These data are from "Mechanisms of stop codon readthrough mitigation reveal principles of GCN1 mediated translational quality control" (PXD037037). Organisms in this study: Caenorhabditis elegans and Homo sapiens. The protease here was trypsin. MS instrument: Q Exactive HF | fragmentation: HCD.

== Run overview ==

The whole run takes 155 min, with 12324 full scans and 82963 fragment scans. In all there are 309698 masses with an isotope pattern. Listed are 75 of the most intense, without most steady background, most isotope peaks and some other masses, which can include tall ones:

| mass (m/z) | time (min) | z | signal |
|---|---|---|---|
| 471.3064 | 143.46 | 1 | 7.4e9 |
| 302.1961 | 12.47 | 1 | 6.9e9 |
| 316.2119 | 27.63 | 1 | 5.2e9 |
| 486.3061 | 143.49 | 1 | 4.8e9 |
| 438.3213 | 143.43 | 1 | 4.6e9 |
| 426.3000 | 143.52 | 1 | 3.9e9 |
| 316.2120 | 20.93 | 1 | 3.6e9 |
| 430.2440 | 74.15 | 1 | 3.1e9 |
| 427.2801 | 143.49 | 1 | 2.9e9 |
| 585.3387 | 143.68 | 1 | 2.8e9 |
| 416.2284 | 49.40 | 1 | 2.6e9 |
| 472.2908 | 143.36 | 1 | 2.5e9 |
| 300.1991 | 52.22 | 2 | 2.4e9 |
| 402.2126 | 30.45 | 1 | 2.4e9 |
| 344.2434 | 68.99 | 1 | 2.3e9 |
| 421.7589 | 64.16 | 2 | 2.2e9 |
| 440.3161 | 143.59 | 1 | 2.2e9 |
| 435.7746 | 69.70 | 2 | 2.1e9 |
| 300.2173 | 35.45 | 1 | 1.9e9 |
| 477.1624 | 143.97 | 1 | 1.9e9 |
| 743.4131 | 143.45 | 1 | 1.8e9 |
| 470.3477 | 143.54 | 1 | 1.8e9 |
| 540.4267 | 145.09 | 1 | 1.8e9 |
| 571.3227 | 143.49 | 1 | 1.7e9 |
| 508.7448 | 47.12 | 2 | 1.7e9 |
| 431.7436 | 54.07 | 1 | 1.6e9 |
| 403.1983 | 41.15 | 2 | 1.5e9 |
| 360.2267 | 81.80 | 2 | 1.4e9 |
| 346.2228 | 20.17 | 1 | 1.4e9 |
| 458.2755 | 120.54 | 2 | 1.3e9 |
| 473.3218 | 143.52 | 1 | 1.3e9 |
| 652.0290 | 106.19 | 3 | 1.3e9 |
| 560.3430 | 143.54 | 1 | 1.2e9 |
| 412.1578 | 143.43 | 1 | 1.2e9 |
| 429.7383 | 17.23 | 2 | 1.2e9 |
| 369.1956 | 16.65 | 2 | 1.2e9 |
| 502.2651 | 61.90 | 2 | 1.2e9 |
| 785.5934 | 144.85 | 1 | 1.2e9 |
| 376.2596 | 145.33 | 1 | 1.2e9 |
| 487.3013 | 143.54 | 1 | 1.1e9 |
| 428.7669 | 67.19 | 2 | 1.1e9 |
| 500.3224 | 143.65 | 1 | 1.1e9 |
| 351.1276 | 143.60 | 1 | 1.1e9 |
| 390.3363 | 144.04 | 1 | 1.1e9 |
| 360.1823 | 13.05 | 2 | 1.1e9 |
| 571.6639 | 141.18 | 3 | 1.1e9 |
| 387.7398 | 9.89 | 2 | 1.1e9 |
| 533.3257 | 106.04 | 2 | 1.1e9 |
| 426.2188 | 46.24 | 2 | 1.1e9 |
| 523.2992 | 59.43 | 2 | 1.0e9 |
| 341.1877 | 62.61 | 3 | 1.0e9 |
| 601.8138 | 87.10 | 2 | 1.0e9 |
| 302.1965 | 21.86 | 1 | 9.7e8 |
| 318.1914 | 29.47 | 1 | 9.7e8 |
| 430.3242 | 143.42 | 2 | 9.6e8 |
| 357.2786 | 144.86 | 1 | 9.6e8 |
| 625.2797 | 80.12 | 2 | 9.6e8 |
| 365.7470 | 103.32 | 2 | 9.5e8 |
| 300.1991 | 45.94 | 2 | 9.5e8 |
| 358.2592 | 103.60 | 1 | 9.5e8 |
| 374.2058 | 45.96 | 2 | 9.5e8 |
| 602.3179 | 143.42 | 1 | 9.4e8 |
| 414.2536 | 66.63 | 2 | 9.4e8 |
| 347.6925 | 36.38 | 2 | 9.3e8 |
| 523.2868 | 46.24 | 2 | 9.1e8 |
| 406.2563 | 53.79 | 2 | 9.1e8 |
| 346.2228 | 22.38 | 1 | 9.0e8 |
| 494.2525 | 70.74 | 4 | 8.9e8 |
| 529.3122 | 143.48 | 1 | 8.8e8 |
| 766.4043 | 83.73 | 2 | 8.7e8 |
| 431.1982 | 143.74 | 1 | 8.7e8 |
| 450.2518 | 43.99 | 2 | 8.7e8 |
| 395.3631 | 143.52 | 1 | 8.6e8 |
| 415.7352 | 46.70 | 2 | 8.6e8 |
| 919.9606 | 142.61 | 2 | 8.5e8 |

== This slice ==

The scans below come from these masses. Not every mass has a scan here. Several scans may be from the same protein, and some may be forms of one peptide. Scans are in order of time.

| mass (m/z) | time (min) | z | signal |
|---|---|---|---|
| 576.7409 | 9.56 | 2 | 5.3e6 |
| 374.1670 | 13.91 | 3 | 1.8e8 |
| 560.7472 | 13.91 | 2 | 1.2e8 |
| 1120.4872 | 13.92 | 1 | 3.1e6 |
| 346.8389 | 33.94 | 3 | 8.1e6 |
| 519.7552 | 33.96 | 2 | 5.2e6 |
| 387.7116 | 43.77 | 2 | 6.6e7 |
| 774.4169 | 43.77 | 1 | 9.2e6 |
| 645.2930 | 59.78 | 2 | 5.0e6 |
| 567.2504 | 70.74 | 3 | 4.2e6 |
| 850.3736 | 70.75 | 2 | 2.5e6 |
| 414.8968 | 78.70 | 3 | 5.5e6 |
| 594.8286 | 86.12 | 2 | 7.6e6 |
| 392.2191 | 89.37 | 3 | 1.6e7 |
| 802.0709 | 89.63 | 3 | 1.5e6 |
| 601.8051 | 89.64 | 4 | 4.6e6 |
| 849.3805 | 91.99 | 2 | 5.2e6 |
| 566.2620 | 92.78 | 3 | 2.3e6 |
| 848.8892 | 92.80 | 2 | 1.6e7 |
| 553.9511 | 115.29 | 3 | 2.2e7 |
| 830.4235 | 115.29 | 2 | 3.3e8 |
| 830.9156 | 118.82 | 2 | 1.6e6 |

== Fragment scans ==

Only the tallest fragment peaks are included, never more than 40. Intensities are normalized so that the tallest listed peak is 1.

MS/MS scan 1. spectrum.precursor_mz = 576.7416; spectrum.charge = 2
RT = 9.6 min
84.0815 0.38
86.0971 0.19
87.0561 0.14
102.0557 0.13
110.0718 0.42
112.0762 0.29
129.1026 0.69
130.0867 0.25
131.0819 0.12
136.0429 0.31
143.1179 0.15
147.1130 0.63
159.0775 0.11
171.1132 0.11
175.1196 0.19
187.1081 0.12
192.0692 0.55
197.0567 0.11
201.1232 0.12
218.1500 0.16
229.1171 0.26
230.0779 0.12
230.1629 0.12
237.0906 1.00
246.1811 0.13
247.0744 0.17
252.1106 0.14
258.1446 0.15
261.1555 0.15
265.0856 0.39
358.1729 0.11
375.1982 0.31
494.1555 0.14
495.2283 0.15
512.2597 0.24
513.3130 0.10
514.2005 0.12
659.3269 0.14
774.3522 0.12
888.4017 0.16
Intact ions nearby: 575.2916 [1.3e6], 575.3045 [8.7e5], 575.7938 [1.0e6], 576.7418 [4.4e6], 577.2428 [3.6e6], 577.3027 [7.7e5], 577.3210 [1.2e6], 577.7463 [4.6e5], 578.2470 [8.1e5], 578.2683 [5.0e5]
Interpretation: M[Dioxidation]TNDFHNNK 90%
From: Small ribosomal subunit protein eS17 (rps-17, O01692)
Peak labels: imm. K-NH3 (84.0815), imm. N (87.0561), imm. H (110.0718), y1-H2O (129.1026), y1-NH3 (130.0867), a1 (136.0429), y1 (147.1130), ND internal (230.0779), a2 (237.0906), b2-H2O (247.0744), HN internal (252.1106), y2 (261.1555), b2 (265.0856), y3-NH3 (358.1729), y3 (375.1982), b4 (494.1555), y8^2 (495.2283), y4 (512.2597), y5 (659.3269), y6 (774.3522), y7 (888.4017)

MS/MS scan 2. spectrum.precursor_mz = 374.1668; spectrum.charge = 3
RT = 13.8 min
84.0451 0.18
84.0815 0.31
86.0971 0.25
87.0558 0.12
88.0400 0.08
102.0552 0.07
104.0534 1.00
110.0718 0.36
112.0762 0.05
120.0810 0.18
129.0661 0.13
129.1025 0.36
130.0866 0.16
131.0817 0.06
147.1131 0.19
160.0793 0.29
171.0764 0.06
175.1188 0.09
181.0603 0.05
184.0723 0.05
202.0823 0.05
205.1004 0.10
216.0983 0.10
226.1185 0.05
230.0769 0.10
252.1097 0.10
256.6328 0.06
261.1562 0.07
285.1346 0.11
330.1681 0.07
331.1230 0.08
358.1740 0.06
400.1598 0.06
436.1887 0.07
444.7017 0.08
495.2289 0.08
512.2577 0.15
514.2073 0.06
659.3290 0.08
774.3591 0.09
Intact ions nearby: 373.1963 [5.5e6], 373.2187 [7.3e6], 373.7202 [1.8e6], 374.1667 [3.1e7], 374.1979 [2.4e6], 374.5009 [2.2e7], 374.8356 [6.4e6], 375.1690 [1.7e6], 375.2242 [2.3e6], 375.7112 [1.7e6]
Relative to scan 1, the neutral mass is about 31.99 Da lighter. Recurring here: that scan's y1, y2, y4, y5, y6 and y8^2.
Interpretation: MTNDFHNNK 99%
From: Small ribosomal subunit protein eS17 (rps-17, O01692)
Peak labels: imm. K-NH3 (84.0815), imm. N (87.0558), imm. D (88.0400), imm. M (104.0534), imm. H (110.0718), imm. F (120.0810), y1-H2O (129.1025), y1-NH3 (130.0866), y2^2 (131.0817), y1 (147.1131), ND-CO internal (202.0823), a2 (205.1004), TN internal (216.0983), ND internal (230.0769), HN internal (252.1097), y4^2 (256.6328), y2 (261.1562), FH internal (285.1346), y5^2 (330.1681), TND internal (331.1230), y3-NH3 (358.1740), DFH internal (400.1598), y7-NH3^2 (436.1887), y7^2 (444.7017), y8^2 (495.2289), y4 (512.2577), NDFH internal (514.2073), y5 (659.3290), y6 (774.3591)

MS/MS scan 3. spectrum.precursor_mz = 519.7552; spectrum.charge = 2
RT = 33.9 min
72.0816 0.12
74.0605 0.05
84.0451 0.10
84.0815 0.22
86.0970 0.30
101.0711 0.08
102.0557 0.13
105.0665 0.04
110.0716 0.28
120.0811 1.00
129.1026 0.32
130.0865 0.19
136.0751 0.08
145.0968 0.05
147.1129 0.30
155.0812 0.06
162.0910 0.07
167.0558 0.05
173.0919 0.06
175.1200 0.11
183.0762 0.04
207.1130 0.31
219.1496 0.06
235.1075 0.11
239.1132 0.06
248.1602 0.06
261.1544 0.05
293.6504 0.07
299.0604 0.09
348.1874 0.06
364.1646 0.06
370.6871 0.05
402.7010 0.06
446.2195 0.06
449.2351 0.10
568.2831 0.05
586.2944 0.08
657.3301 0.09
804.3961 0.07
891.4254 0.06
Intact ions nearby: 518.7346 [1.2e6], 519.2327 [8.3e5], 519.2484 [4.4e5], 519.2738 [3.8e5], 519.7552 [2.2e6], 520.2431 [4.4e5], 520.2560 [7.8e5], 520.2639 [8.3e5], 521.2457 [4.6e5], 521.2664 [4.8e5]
Interpretation: FSFAHTSNK 99%
From: Protein disulfide-isomerase (pdi-3, G5ED07)
Peak labels: imm. T (74.0605), imm. K-NH3 (84.0815), imm. H (110.0716), imm. F (120.0811), y1-H2O (129.1026), y1-NH3 (130.0865), y1 (147.1129), a2 (207.1130), b2 (235.1075), HT internal (239.1132), y2 (261.1544), y5^2 (293.6504), y3 (348.1874), b3-H2O (364.1646), y7^2 (402.7010), y8^2 (446.2195), y4 (449.2351), y5-H2O (568.2831), y5 (586.2944), y6 (657.3301), y7 (804.3961), y8 (891.4254)

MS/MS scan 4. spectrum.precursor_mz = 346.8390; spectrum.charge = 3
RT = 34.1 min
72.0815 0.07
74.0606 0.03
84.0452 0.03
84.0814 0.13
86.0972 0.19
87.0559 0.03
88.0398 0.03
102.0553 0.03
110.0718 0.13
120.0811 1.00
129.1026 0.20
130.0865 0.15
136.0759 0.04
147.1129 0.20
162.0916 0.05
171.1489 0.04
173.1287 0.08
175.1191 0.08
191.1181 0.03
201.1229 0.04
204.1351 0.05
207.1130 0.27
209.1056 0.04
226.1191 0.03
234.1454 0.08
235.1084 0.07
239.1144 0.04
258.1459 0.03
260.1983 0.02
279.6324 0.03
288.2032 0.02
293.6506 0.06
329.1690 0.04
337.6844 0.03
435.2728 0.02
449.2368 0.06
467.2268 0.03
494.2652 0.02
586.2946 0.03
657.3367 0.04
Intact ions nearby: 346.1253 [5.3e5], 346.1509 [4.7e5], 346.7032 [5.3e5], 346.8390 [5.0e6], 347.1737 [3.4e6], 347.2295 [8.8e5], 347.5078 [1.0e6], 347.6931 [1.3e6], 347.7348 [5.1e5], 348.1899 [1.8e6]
Same neutral mass as scan 3, in a different charge state and at about the same time. Recurring here: scan 3's b2, y1, y4, y5, y5^2 and y6.
Interpretation: FSFAHTSNK 99%
From: Protein disulfide-isomerase (pdi-3, G5ED07)
Peak labels: y1^2 (74.0606), imm. K-NH3 (84.0814), imm. N (87.0559), imm. H (110.0718), imm. F (120.0811), y1-H2O (129.1026), y1-NH3 (130.0865), y1 (147.1129), a2 (207.1130), AH internal (209.1056), b2 (235.1084), HT internal (239.1144), y5^2 (293.6506), y6^2 (329.1690), y4 (449.2368), y5 (586.2946), y6 (657.3367)

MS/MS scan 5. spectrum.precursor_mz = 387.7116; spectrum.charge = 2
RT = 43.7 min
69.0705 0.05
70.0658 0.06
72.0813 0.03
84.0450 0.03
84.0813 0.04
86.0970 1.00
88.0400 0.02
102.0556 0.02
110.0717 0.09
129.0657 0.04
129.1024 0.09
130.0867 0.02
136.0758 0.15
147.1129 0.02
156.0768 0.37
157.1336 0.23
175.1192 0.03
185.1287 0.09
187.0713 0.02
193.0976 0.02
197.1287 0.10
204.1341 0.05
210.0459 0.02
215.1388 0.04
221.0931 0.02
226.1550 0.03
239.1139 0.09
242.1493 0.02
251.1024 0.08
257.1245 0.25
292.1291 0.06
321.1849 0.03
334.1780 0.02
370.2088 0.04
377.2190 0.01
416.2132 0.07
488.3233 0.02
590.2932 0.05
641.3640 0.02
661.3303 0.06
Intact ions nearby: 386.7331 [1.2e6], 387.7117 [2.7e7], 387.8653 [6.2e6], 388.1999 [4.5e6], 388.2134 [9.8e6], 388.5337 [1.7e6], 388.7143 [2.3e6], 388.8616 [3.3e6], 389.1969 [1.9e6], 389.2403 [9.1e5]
Interpretation: IAGYITH 99%
From: Small ribosomal subunit protein eS17 (rps-17, O01692)
Peak labels: imm. L/I (86.0970), imm. H (110.0717), AG internal (129.0657), imm. Y (136.0758), y1 (156.0768), a2 (157.1336), b2 (185.1287), GY-CO internal (193.0976), IT-H2O internal (197.1287), IT internal (215.1388), GY internal (221.0931), y2-H2O (239.1139), b3 (242.1493), y2 (257.1245), AGY internal (292.1291), GYI internal (334.1780), y3 (370.2088), y5 (590.2932), y6 (661.3303)

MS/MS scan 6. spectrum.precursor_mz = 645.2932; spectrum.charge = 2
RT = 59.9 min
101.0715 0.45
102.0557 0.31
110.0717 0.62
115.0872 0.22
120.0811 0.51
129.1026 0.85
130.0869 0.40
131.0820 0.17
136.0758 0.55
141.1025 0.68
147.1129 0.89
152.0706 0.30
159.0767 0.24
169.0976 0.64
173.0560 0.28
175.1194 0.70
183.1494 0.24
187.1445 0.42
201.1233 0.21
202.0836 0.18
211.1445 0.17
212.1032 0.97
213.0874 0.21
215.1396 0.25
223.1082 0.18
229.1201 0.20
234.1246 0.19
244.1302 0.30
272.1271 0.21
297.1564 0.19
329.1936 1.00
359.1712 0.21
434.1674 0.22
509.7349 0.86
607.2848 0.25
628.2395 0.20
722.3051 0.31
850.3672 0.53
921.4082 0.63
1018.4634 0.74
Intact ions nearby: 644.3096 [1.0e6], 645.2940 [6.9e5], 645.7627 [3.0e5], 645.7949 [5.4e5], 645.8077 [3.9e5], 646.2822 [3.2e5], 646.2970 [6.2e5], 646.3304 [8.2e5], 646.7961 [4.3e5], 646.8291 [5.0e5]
Interpretation: N[Deamidated]GVPAQDYDGPR 95%
From: Protein disulfide-isomerase (pdi-3, G5ED07)
Peak labels: imm. Q (101.0715), imm. Y (136.0758), b2 (173.0560), y1 (175.1194), a3 (244.1302), b3 (272.1271), PAQ internal (297.1564), y3 (329.1936), y9^2 (509.7349), y5 (607.2848), y6 (722.3051), y7 (850.3672), y8 (921.4082), y9 (1018.4634)

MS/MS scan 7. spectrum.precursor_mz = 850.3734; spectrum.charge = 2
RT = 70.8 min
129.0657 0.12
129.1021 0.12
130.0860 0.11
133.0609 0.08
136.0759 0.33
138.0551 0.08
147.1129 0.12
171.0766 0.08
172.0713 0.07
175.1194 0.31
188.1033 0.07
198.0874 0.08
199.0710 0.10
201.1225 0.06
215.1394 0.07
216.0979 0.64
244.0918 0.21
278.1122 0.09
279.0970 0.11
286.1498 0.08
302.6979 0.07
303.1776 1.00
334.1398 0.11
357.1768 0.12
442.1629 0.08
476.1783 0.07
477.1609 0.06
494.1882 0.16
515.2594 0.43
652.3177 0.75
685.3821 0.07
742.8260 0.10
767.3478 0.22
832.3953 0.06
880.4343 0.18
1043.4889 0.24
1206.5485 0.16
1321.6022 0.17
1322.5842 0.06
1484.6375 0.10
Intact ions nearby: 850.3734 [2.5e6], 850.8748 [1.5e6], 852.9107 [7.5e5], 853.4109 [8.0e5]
Interpretation: TNYDYYLDHPDQR 99%
From: DnaJ homolog dnj-2 (dnj-2, Q17433)
Peak labels: imm. Y (136.0759), y1 (175.1194), a2 (188.1033), b2-H2O (198.0874), b2-NH3 (199.0710), b2 (216.0979), DQ internal (244.0918), NY internal (278.1122), YD internal (279.0970), y2-NH3 (286.1498), y2 (303.1776), YDY internal (442.1629), b4-H2O (476.1783), b4-NH3 (477.1609), b4 (494.1882), y4 (515.2594), y5 (652.3177), y11^2 (742.8260), y6 (767.3478), y7 (880.4343), y8 (1043.4889), y9 (1206.5485), y11 (1484.6375)

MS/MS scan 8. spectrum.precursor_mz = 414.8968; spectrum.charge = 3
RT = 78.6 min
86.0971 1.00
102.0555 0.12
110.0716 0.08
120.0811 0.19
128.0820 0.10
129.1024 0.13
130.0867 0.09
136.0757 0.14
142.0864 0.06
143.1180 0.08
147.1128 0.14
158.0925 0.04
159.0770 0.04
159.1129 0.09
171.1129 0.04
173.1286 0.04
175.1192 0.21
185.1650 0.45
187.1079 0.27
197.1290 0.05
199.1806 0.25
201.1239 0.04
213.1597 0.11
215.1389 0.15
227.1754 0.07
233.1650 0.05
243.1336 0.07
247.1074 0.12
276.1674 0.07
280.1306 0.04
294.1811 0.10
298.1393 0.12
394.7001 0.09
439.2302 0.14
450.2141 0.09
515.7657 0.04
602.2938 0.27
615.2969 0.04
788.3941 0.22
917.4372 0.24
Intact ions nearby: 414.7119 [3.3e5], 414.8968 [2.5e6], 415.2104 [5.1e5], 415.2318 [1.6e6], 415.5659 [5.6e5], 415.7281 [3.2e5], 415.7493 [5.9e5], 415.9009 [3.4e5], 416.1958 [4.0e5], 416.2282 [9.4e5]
Interpretation: VLIEK[Carboxymethyl]YYTR 75%
From: Small ribosomal subunit protein eS17 (rps-17, O01692) (or a close relative), if the peptide is right
Peak labels: imm. L/I (86.0971), imm. E (102.0555), imm. Y (136.0757), y1-NH3 (158.0925), y1 (175.1192), a2 (185.1650), LI-CO internal (199.1806), b2 (213.1597), IE-CO internal (215.1389), LI internal (227.1754), IE internal (243.1336), y2 (276.1674), y5^2 (394.7001), y3 (439.2302), y6-H2O^2 (450.2141), y7^2 (515.7657), y4 (602.2938), y5 (788.3941), y6 (917.4372)

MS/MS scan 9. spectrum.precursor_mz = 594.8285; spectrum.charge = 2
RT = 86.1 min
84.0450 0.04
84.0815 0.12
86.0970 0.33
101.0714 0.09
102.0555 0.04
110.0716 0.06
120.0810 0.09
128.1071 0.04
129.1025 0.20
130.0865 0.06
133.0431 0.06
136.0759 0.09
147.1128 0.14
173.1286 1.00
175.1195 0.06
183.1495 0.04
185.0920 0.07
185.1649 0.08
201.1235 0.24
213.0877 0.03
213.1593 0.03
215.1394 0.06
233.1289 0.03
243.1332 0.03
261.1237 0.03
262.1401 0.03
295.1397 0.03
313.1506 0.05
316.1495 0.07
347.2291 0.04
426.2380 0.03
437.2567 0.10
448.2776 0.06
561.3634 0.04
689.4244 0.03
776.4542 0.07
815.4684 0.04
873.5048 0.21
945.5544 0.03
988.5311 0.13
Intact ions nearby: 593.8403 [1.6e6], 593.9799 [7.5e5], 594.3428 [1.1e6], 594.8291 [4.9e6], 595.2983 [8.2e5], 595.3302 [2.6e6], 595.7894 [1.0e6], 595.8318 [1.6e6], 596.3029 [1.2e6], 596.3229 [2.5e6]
Interpretation: TVDPSQLTSIK 99%
From: Small ribosomal subunit protein eS17 (rps-17, O01692)
Peak labels: imm. Q-NH3 (84.0450), imm. K-NH3 (84.0815), imm. L/I (86.0970), imm. Q (101.0714), y1-H2O (129.1025), y1-NH3 (130.0865), y1 (147.1128), a2 (173.1286), PS internal (185.0920), b2 (201.1235), DP internal (213.0877), LT internal (215.1394), PSQ-H2O internal (295.1397), PSQ internal (313.1506), b3 (316.1495), y3 (347.2291), PSQL internal (426.2380), y8^2 (437.2567), y4 (448.2776), y5 (561.3634), y6 (689.4244), y7 (776.4542), y8 (873.5048), y9 (988.5311)

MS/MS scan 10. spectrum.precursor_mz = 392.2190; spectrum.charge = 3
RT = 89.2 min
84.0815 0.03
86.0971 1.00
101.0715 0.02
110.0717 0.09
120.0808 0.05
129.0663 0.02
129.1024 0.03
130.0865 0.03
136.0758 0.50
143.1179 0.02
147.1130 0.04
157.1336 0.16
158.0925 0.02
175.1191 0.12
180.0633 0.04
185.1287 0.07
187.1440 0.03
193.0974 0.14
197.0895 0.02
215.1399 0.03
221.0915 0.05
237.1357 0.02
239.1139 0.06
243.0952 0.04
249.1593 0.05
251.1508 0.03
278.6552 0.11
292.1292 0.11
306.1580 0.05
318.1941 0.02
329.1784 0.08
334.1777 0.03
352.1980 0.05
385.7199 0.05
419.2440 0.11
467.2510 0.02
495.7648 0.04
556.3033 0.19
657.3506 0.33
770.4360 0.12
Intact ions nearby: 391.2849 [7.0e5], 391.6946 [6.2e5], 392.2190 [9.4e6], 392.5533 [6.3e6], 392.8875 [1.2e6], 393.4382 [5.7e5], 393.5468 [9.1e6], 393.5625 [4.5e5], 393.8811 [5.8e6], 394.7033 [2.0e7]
Against scan 5, this peptide measures about 400.23 Da heavier. The peaks in common include that scan's b2. Moved by the same mass: scan 5's y1 to 556.3033 (y4 here), y2 to 657.3506 (y5 here), y3 to 770.4360 (y6 here).
Interpretation: IAGYITHLMR 99%
From: Small ribosomal subunit protein eS17 (rps-17, O01692)
Peak labels: imm. L/I (86.0971), AG-CO internal (101.0715), imm. H (110.0717), AG internal (129.0663), imm. Y (136.0758), a2 (157.1336), y1-NH3 (158.0925), y1 (175.1191), b2 (185.1287), IT-CO internal (187.1440), GY-CO internal (193.0974), IT internal (215.1399), GY internal (221.0915), TH internal (239.1139), HL internal (251.1508), y4^2 (278.6552), AGY internal (292.1292), y2 (306.1580), y5^2 (329.1784), GYI internal (334.1777), ITH internal (352.1980), y6^2 (385.7199), y3 (419.2440), y7^2 (467.2510), y8^2 (495.7648), y4 (556.3033), y5 (657.3506), y6 (770.4360)

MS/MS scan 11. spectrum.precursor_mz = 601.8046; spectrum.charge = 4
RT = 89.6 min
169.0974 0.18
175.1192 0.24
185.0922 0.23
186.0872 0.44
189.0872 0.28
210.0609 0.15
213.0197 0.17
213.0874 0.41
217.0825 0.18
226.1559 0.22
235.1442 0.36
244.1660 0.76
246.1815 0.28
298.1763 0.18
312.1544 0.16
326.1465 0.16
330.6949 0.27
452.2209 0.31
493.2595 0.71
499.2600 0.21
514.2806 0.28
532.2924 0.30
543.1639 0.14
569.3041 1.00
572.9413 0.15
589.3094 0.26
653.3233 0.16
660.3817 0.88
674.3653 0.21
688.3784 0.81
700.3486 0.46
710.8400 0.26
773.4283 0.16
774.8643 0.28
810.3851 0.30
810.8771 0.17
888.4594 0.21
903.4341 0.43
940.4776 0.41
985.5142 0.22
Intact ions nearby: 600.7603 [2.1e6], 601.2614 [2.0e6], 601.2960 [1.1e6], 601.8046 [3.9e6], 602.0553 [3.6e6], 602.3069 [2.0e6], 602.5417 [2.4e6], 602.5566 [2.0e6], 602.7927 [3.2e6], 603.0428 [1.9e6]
Interpretation: IFRN[Deamidated]GVPAQDYDGPRDADGIVK 85%
From: Protein disulfide-isomerase (pdi-3, G5ED07)
Peak labels: y2 (246.1815), y10^2 (514.2806), b4 (532.2924), y16^3 (572.9413), b5 (589.3094), y12^2 (653.3233), a6 (660.3817), b6 (688.3784), y7-NH3 (700.3486), y13^2 (710.8400), y14^2 (774.8643), y15^2 (810.3851)

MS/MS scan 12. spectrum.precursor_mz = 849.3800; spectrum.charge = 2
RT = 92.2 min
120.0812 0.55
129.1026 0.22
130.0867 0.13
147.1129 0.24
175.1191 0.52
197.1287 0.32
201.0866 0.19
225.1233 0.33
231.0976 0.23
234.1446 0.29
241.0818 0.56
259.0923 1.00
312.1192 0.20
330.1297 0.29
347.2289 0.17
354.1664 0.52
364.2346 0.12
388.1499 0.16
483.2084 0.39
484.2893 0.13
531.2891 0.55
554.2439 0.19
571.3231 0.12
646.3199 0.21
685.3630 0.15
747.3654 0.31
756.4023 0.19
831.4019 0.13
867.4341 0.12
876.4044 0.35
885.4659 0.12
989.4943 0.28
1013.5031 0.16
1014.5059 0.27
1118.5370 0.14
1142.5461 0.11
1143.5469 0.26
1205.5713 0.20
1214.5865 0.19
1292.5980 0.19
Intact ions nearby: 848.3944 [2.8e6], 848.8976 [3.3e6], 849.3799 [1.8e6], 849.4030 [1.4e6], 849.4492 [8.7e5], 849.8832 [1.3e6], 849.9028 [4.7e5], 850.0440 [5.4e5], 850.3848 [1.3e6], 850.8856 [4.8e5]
Interpretation: EEFSSEIETN[Deamidated]GLGER 99%
From: Protein disulfide-isomerase (pdi-3, G5ED07)
Peak labels: imm. F (120.0812), y1 (175.1191), a2 (231.0976), b2-H2O (241.0818), b2 (259.0923), b3-H2O (388.1499), y5 (531.2891), y6 (646.3199), y7 (747.3654), y8 (876.4044), y9 (989.4943), y10 (1118.5370), y11 (1205.5713), y12 (1292.5980)

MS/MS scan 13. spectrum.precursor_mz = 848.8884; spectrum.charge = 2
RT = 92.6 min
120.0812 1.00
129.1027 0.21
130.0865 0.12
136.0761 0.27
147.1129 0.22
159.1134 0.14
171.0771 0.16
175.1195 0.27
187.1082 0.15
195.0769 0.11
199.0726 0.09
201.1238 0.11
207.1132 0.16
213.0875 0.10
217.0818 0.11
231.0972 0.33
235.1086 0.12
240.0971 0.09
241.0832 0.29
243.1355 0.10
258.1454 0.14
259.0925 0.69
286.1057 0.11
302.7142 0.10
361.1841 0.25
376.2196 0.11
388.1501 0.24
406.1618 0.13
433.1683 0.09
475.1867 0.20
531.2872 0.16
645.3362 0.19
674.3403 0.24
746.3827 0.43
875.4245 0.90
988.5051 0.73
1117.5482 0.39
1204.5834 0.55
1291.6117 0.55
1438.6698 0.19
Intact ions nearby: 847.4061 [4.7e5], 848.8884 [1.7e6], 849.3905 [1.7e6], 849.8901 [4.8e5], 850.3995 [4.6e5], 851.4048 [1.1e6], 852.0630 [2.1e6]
Compared with scan 12, this peptide measures about 0.98 Da lighter. Shared peaks include that scan's b2, y1 and y5. Shifted by that mass: that scan's y6 to 645.3362, y7 to 746.3827, y8 to 875.4245, y9 to 988.5051, y10 to 1117.5482.
Interpretation: EEFSSEIETNGLGER 99%
From: Protein disulfide-isomerase (pdi-3, G5ED07)
Peak labels: imm. F (120.0812), y1 (175.1195), SE-H2O internal (199.0726), FS-CO internal (207.1132), SE internal (217.0818), a2 (231.0972), FS internal (235.1086), b2-H2O (241.0832), EI internal (243.1355), b2 (259.0925), y3 (361.1841), b3-H2O (388.1501), b3 (406.1618), b4-H2O (475.1867), y5 (531.2872), y6 (645.3362), y7 (746.3827), y8 (875.4245), y9 (988.5051), y10 (1117.5482), y11 (1204.5834), y12 (1291.6117), y13 (1438.6698)

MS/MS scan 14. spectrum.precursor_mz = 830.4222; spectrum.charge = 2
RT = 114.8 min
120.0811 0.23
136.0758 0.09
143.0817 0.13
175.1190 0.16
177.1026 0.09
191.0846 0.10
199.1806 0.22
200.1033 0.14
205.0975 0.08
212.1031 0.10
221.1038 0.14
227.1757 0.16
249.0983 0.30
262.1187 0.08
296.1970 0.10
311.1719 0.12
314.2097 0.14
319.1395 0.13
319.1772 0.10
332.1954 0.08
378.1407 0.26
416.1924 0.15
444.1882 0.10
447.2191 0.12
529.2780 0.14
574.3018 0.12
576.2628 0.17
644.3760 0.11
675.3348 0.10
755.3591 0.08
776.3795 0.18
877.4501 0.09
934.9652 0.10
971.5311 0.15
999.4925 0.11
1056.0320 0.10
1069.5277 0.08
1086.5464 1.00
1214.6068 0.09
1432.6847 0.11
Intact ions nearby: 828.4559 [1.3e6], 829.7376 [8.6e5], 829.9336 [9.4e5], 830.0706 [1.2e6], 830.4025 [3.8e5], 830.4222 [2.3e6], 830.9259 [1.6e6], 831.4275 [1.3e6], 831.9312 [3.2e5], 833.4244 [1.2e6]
Interpretation: AAGFNLPNVTVEDQGK 99%
From: Small ribosomal subunit protein eS17 (rps-17, O01692)
Peak labels: imm. F (120.0811), b2 (143.0817), GF-CO internal (177.1026), b3 (200.1033), GF internal (205.0975), PN internal (212.1031), FN internal (262.1187), PNV internal (311.1719), GFN internal (319.1395), y3 (332.1954), b5-NH3 (444.1882), y4 (447.2191), b6 (574.3018), y5 (576.2628), y6 (675.3348), y7 (776.3795), y10-NH3 (1069.5277), y10 (1086.5464)

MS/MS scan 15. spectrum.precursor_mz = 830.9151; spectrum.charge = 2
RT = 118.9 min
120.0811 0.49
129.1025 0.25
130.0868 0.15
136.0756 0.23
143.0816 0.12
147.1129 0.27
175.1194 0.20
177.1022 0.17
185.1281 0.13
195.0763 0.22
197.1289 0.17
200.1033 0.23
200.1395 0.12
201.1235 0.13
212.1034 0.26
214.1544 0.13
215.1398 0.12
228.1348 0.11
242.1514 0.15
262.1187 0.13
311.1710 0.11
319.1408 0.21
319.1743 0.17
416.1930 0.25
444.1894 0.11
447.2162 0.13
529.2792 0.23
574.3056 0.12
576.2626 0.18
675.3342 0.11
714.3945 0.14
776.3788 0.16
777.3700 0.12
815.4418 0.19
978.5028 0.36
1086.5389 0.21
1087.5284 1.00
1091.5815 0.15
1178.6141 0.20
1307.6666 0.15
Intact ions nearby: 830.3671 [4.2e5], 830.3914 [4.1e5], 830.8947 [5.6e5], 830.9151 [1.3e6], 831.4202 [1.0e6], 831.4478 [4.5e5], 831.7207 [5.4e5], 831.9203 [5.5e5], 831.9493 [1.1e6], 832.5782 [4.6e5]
Compared with scan 14, the neutral mass is about 0.99 Da heavier. Recurring here: scan 14's b2, b3, y4, y5, y6 and y7. Moved by the same mass: that scan's y10 to 1087.5284.
Interpretation: AAGFNLPN[Deamidated]VTVEDQGK 95%
From: Small ribosomal subunit protein eS17 (rps-17, O01692)
Peak labels: imm. F (120.0811), y1-H2O (129.1025), y1-NH3 (130.0868), b2 (143.0816), y1 (147.1129), b3 (200.1033), GFN internal (319.1408), b5-NH3 (444.1894), y4 (447.2162), y5 (576.2626), y6 (675.3342), y7 (776.3788), y10 (1087.5284)

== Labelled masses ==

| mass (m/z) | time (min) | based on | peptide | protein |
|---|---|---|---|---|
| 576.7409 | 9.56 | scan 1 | M[Dioxidation]TNDFHNNK | rps-17 |
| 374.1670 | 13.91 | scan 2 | MTNDFHNNK | rps-17 |
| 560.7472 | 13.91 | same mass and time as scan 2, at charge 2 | MTNDFHNNK | rps-17 |
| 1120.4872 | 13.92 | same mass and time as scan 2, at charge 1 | MTNDFHNNK | rps-17 |
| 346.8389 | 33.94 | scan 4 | FSFAHTSNK | pdi-3 |
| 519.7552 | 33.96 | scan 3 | FSFAHTSNK | pdi-3 |
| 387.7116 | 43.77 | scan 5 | IAGYITH | rps-17 |
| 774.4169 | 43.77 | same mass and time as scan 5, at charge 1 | IAGYITH | rps-17 |
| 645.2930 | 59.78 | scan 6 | N[Deamidated]GVPAQDYDGPR | pdi-3 |
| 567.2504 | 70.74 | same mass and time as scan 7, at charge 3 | TNYDYYLDHPDQR | dnj-2 |
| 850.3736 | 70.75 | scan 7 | TNYDYYLDHPDQR | dnj-2 |
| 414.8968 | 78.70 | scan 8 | VLIEK[Carboxymethyl]YYTR (uncertain) | rps-17 (or a close relative), if the peptide is right |
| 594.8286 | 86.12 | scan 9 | TVDPSQLTSIK | rps-17 |
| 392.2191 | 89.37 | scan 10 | IAGYITHLMR | rps-17 |
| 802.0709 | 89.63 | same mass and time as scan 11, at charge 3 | IFRN[Deamidated]GVPAQDYDGPRDADGIVK | pdi-3 |
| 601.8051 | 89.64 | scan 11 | IFRN[Deamidated]GVPAQDYDGPRDADGIVK | pdi-3 |
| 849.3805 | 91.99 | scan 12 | EEFSSEIETN[Deamidated]GLGER | pdi-3 |
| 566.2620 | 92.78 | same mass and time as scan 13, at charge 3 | EEFSSEIETNGLGER | pdi-3 |
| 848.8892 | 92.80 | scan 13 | EEFSSEIETNGLGER | pdi-3 |
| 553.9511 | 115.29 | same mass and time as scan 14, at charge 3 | AAGFNLPNVTVEDQGK | rps-17 |
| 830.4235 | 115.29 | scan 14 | AAGFNLPNVTVEDQGK | rps-17 |
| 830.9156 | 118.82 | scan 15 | AAGFNLPN[Deamidated]VTVEDQGK | rps-17 |

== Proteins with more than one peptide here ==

- Scans 1, 2, 5, 9, 10, 14 and 15: 5 peptides of Small ribosomal subunit protein eS17 (rps-17, O01692). These scans cover residues 24-32, 50-59, 90-100 and 111-126 of its 130 residues. Scan 8 may belong here too.
- Scans 3, 4, 6, 11, 12 and 13: 4 peptides of Protein disulfide-isomerase (pdi-3, G5ED07). These scans cover residues 100-121, 176-184 and 294-308 of its 488 residues.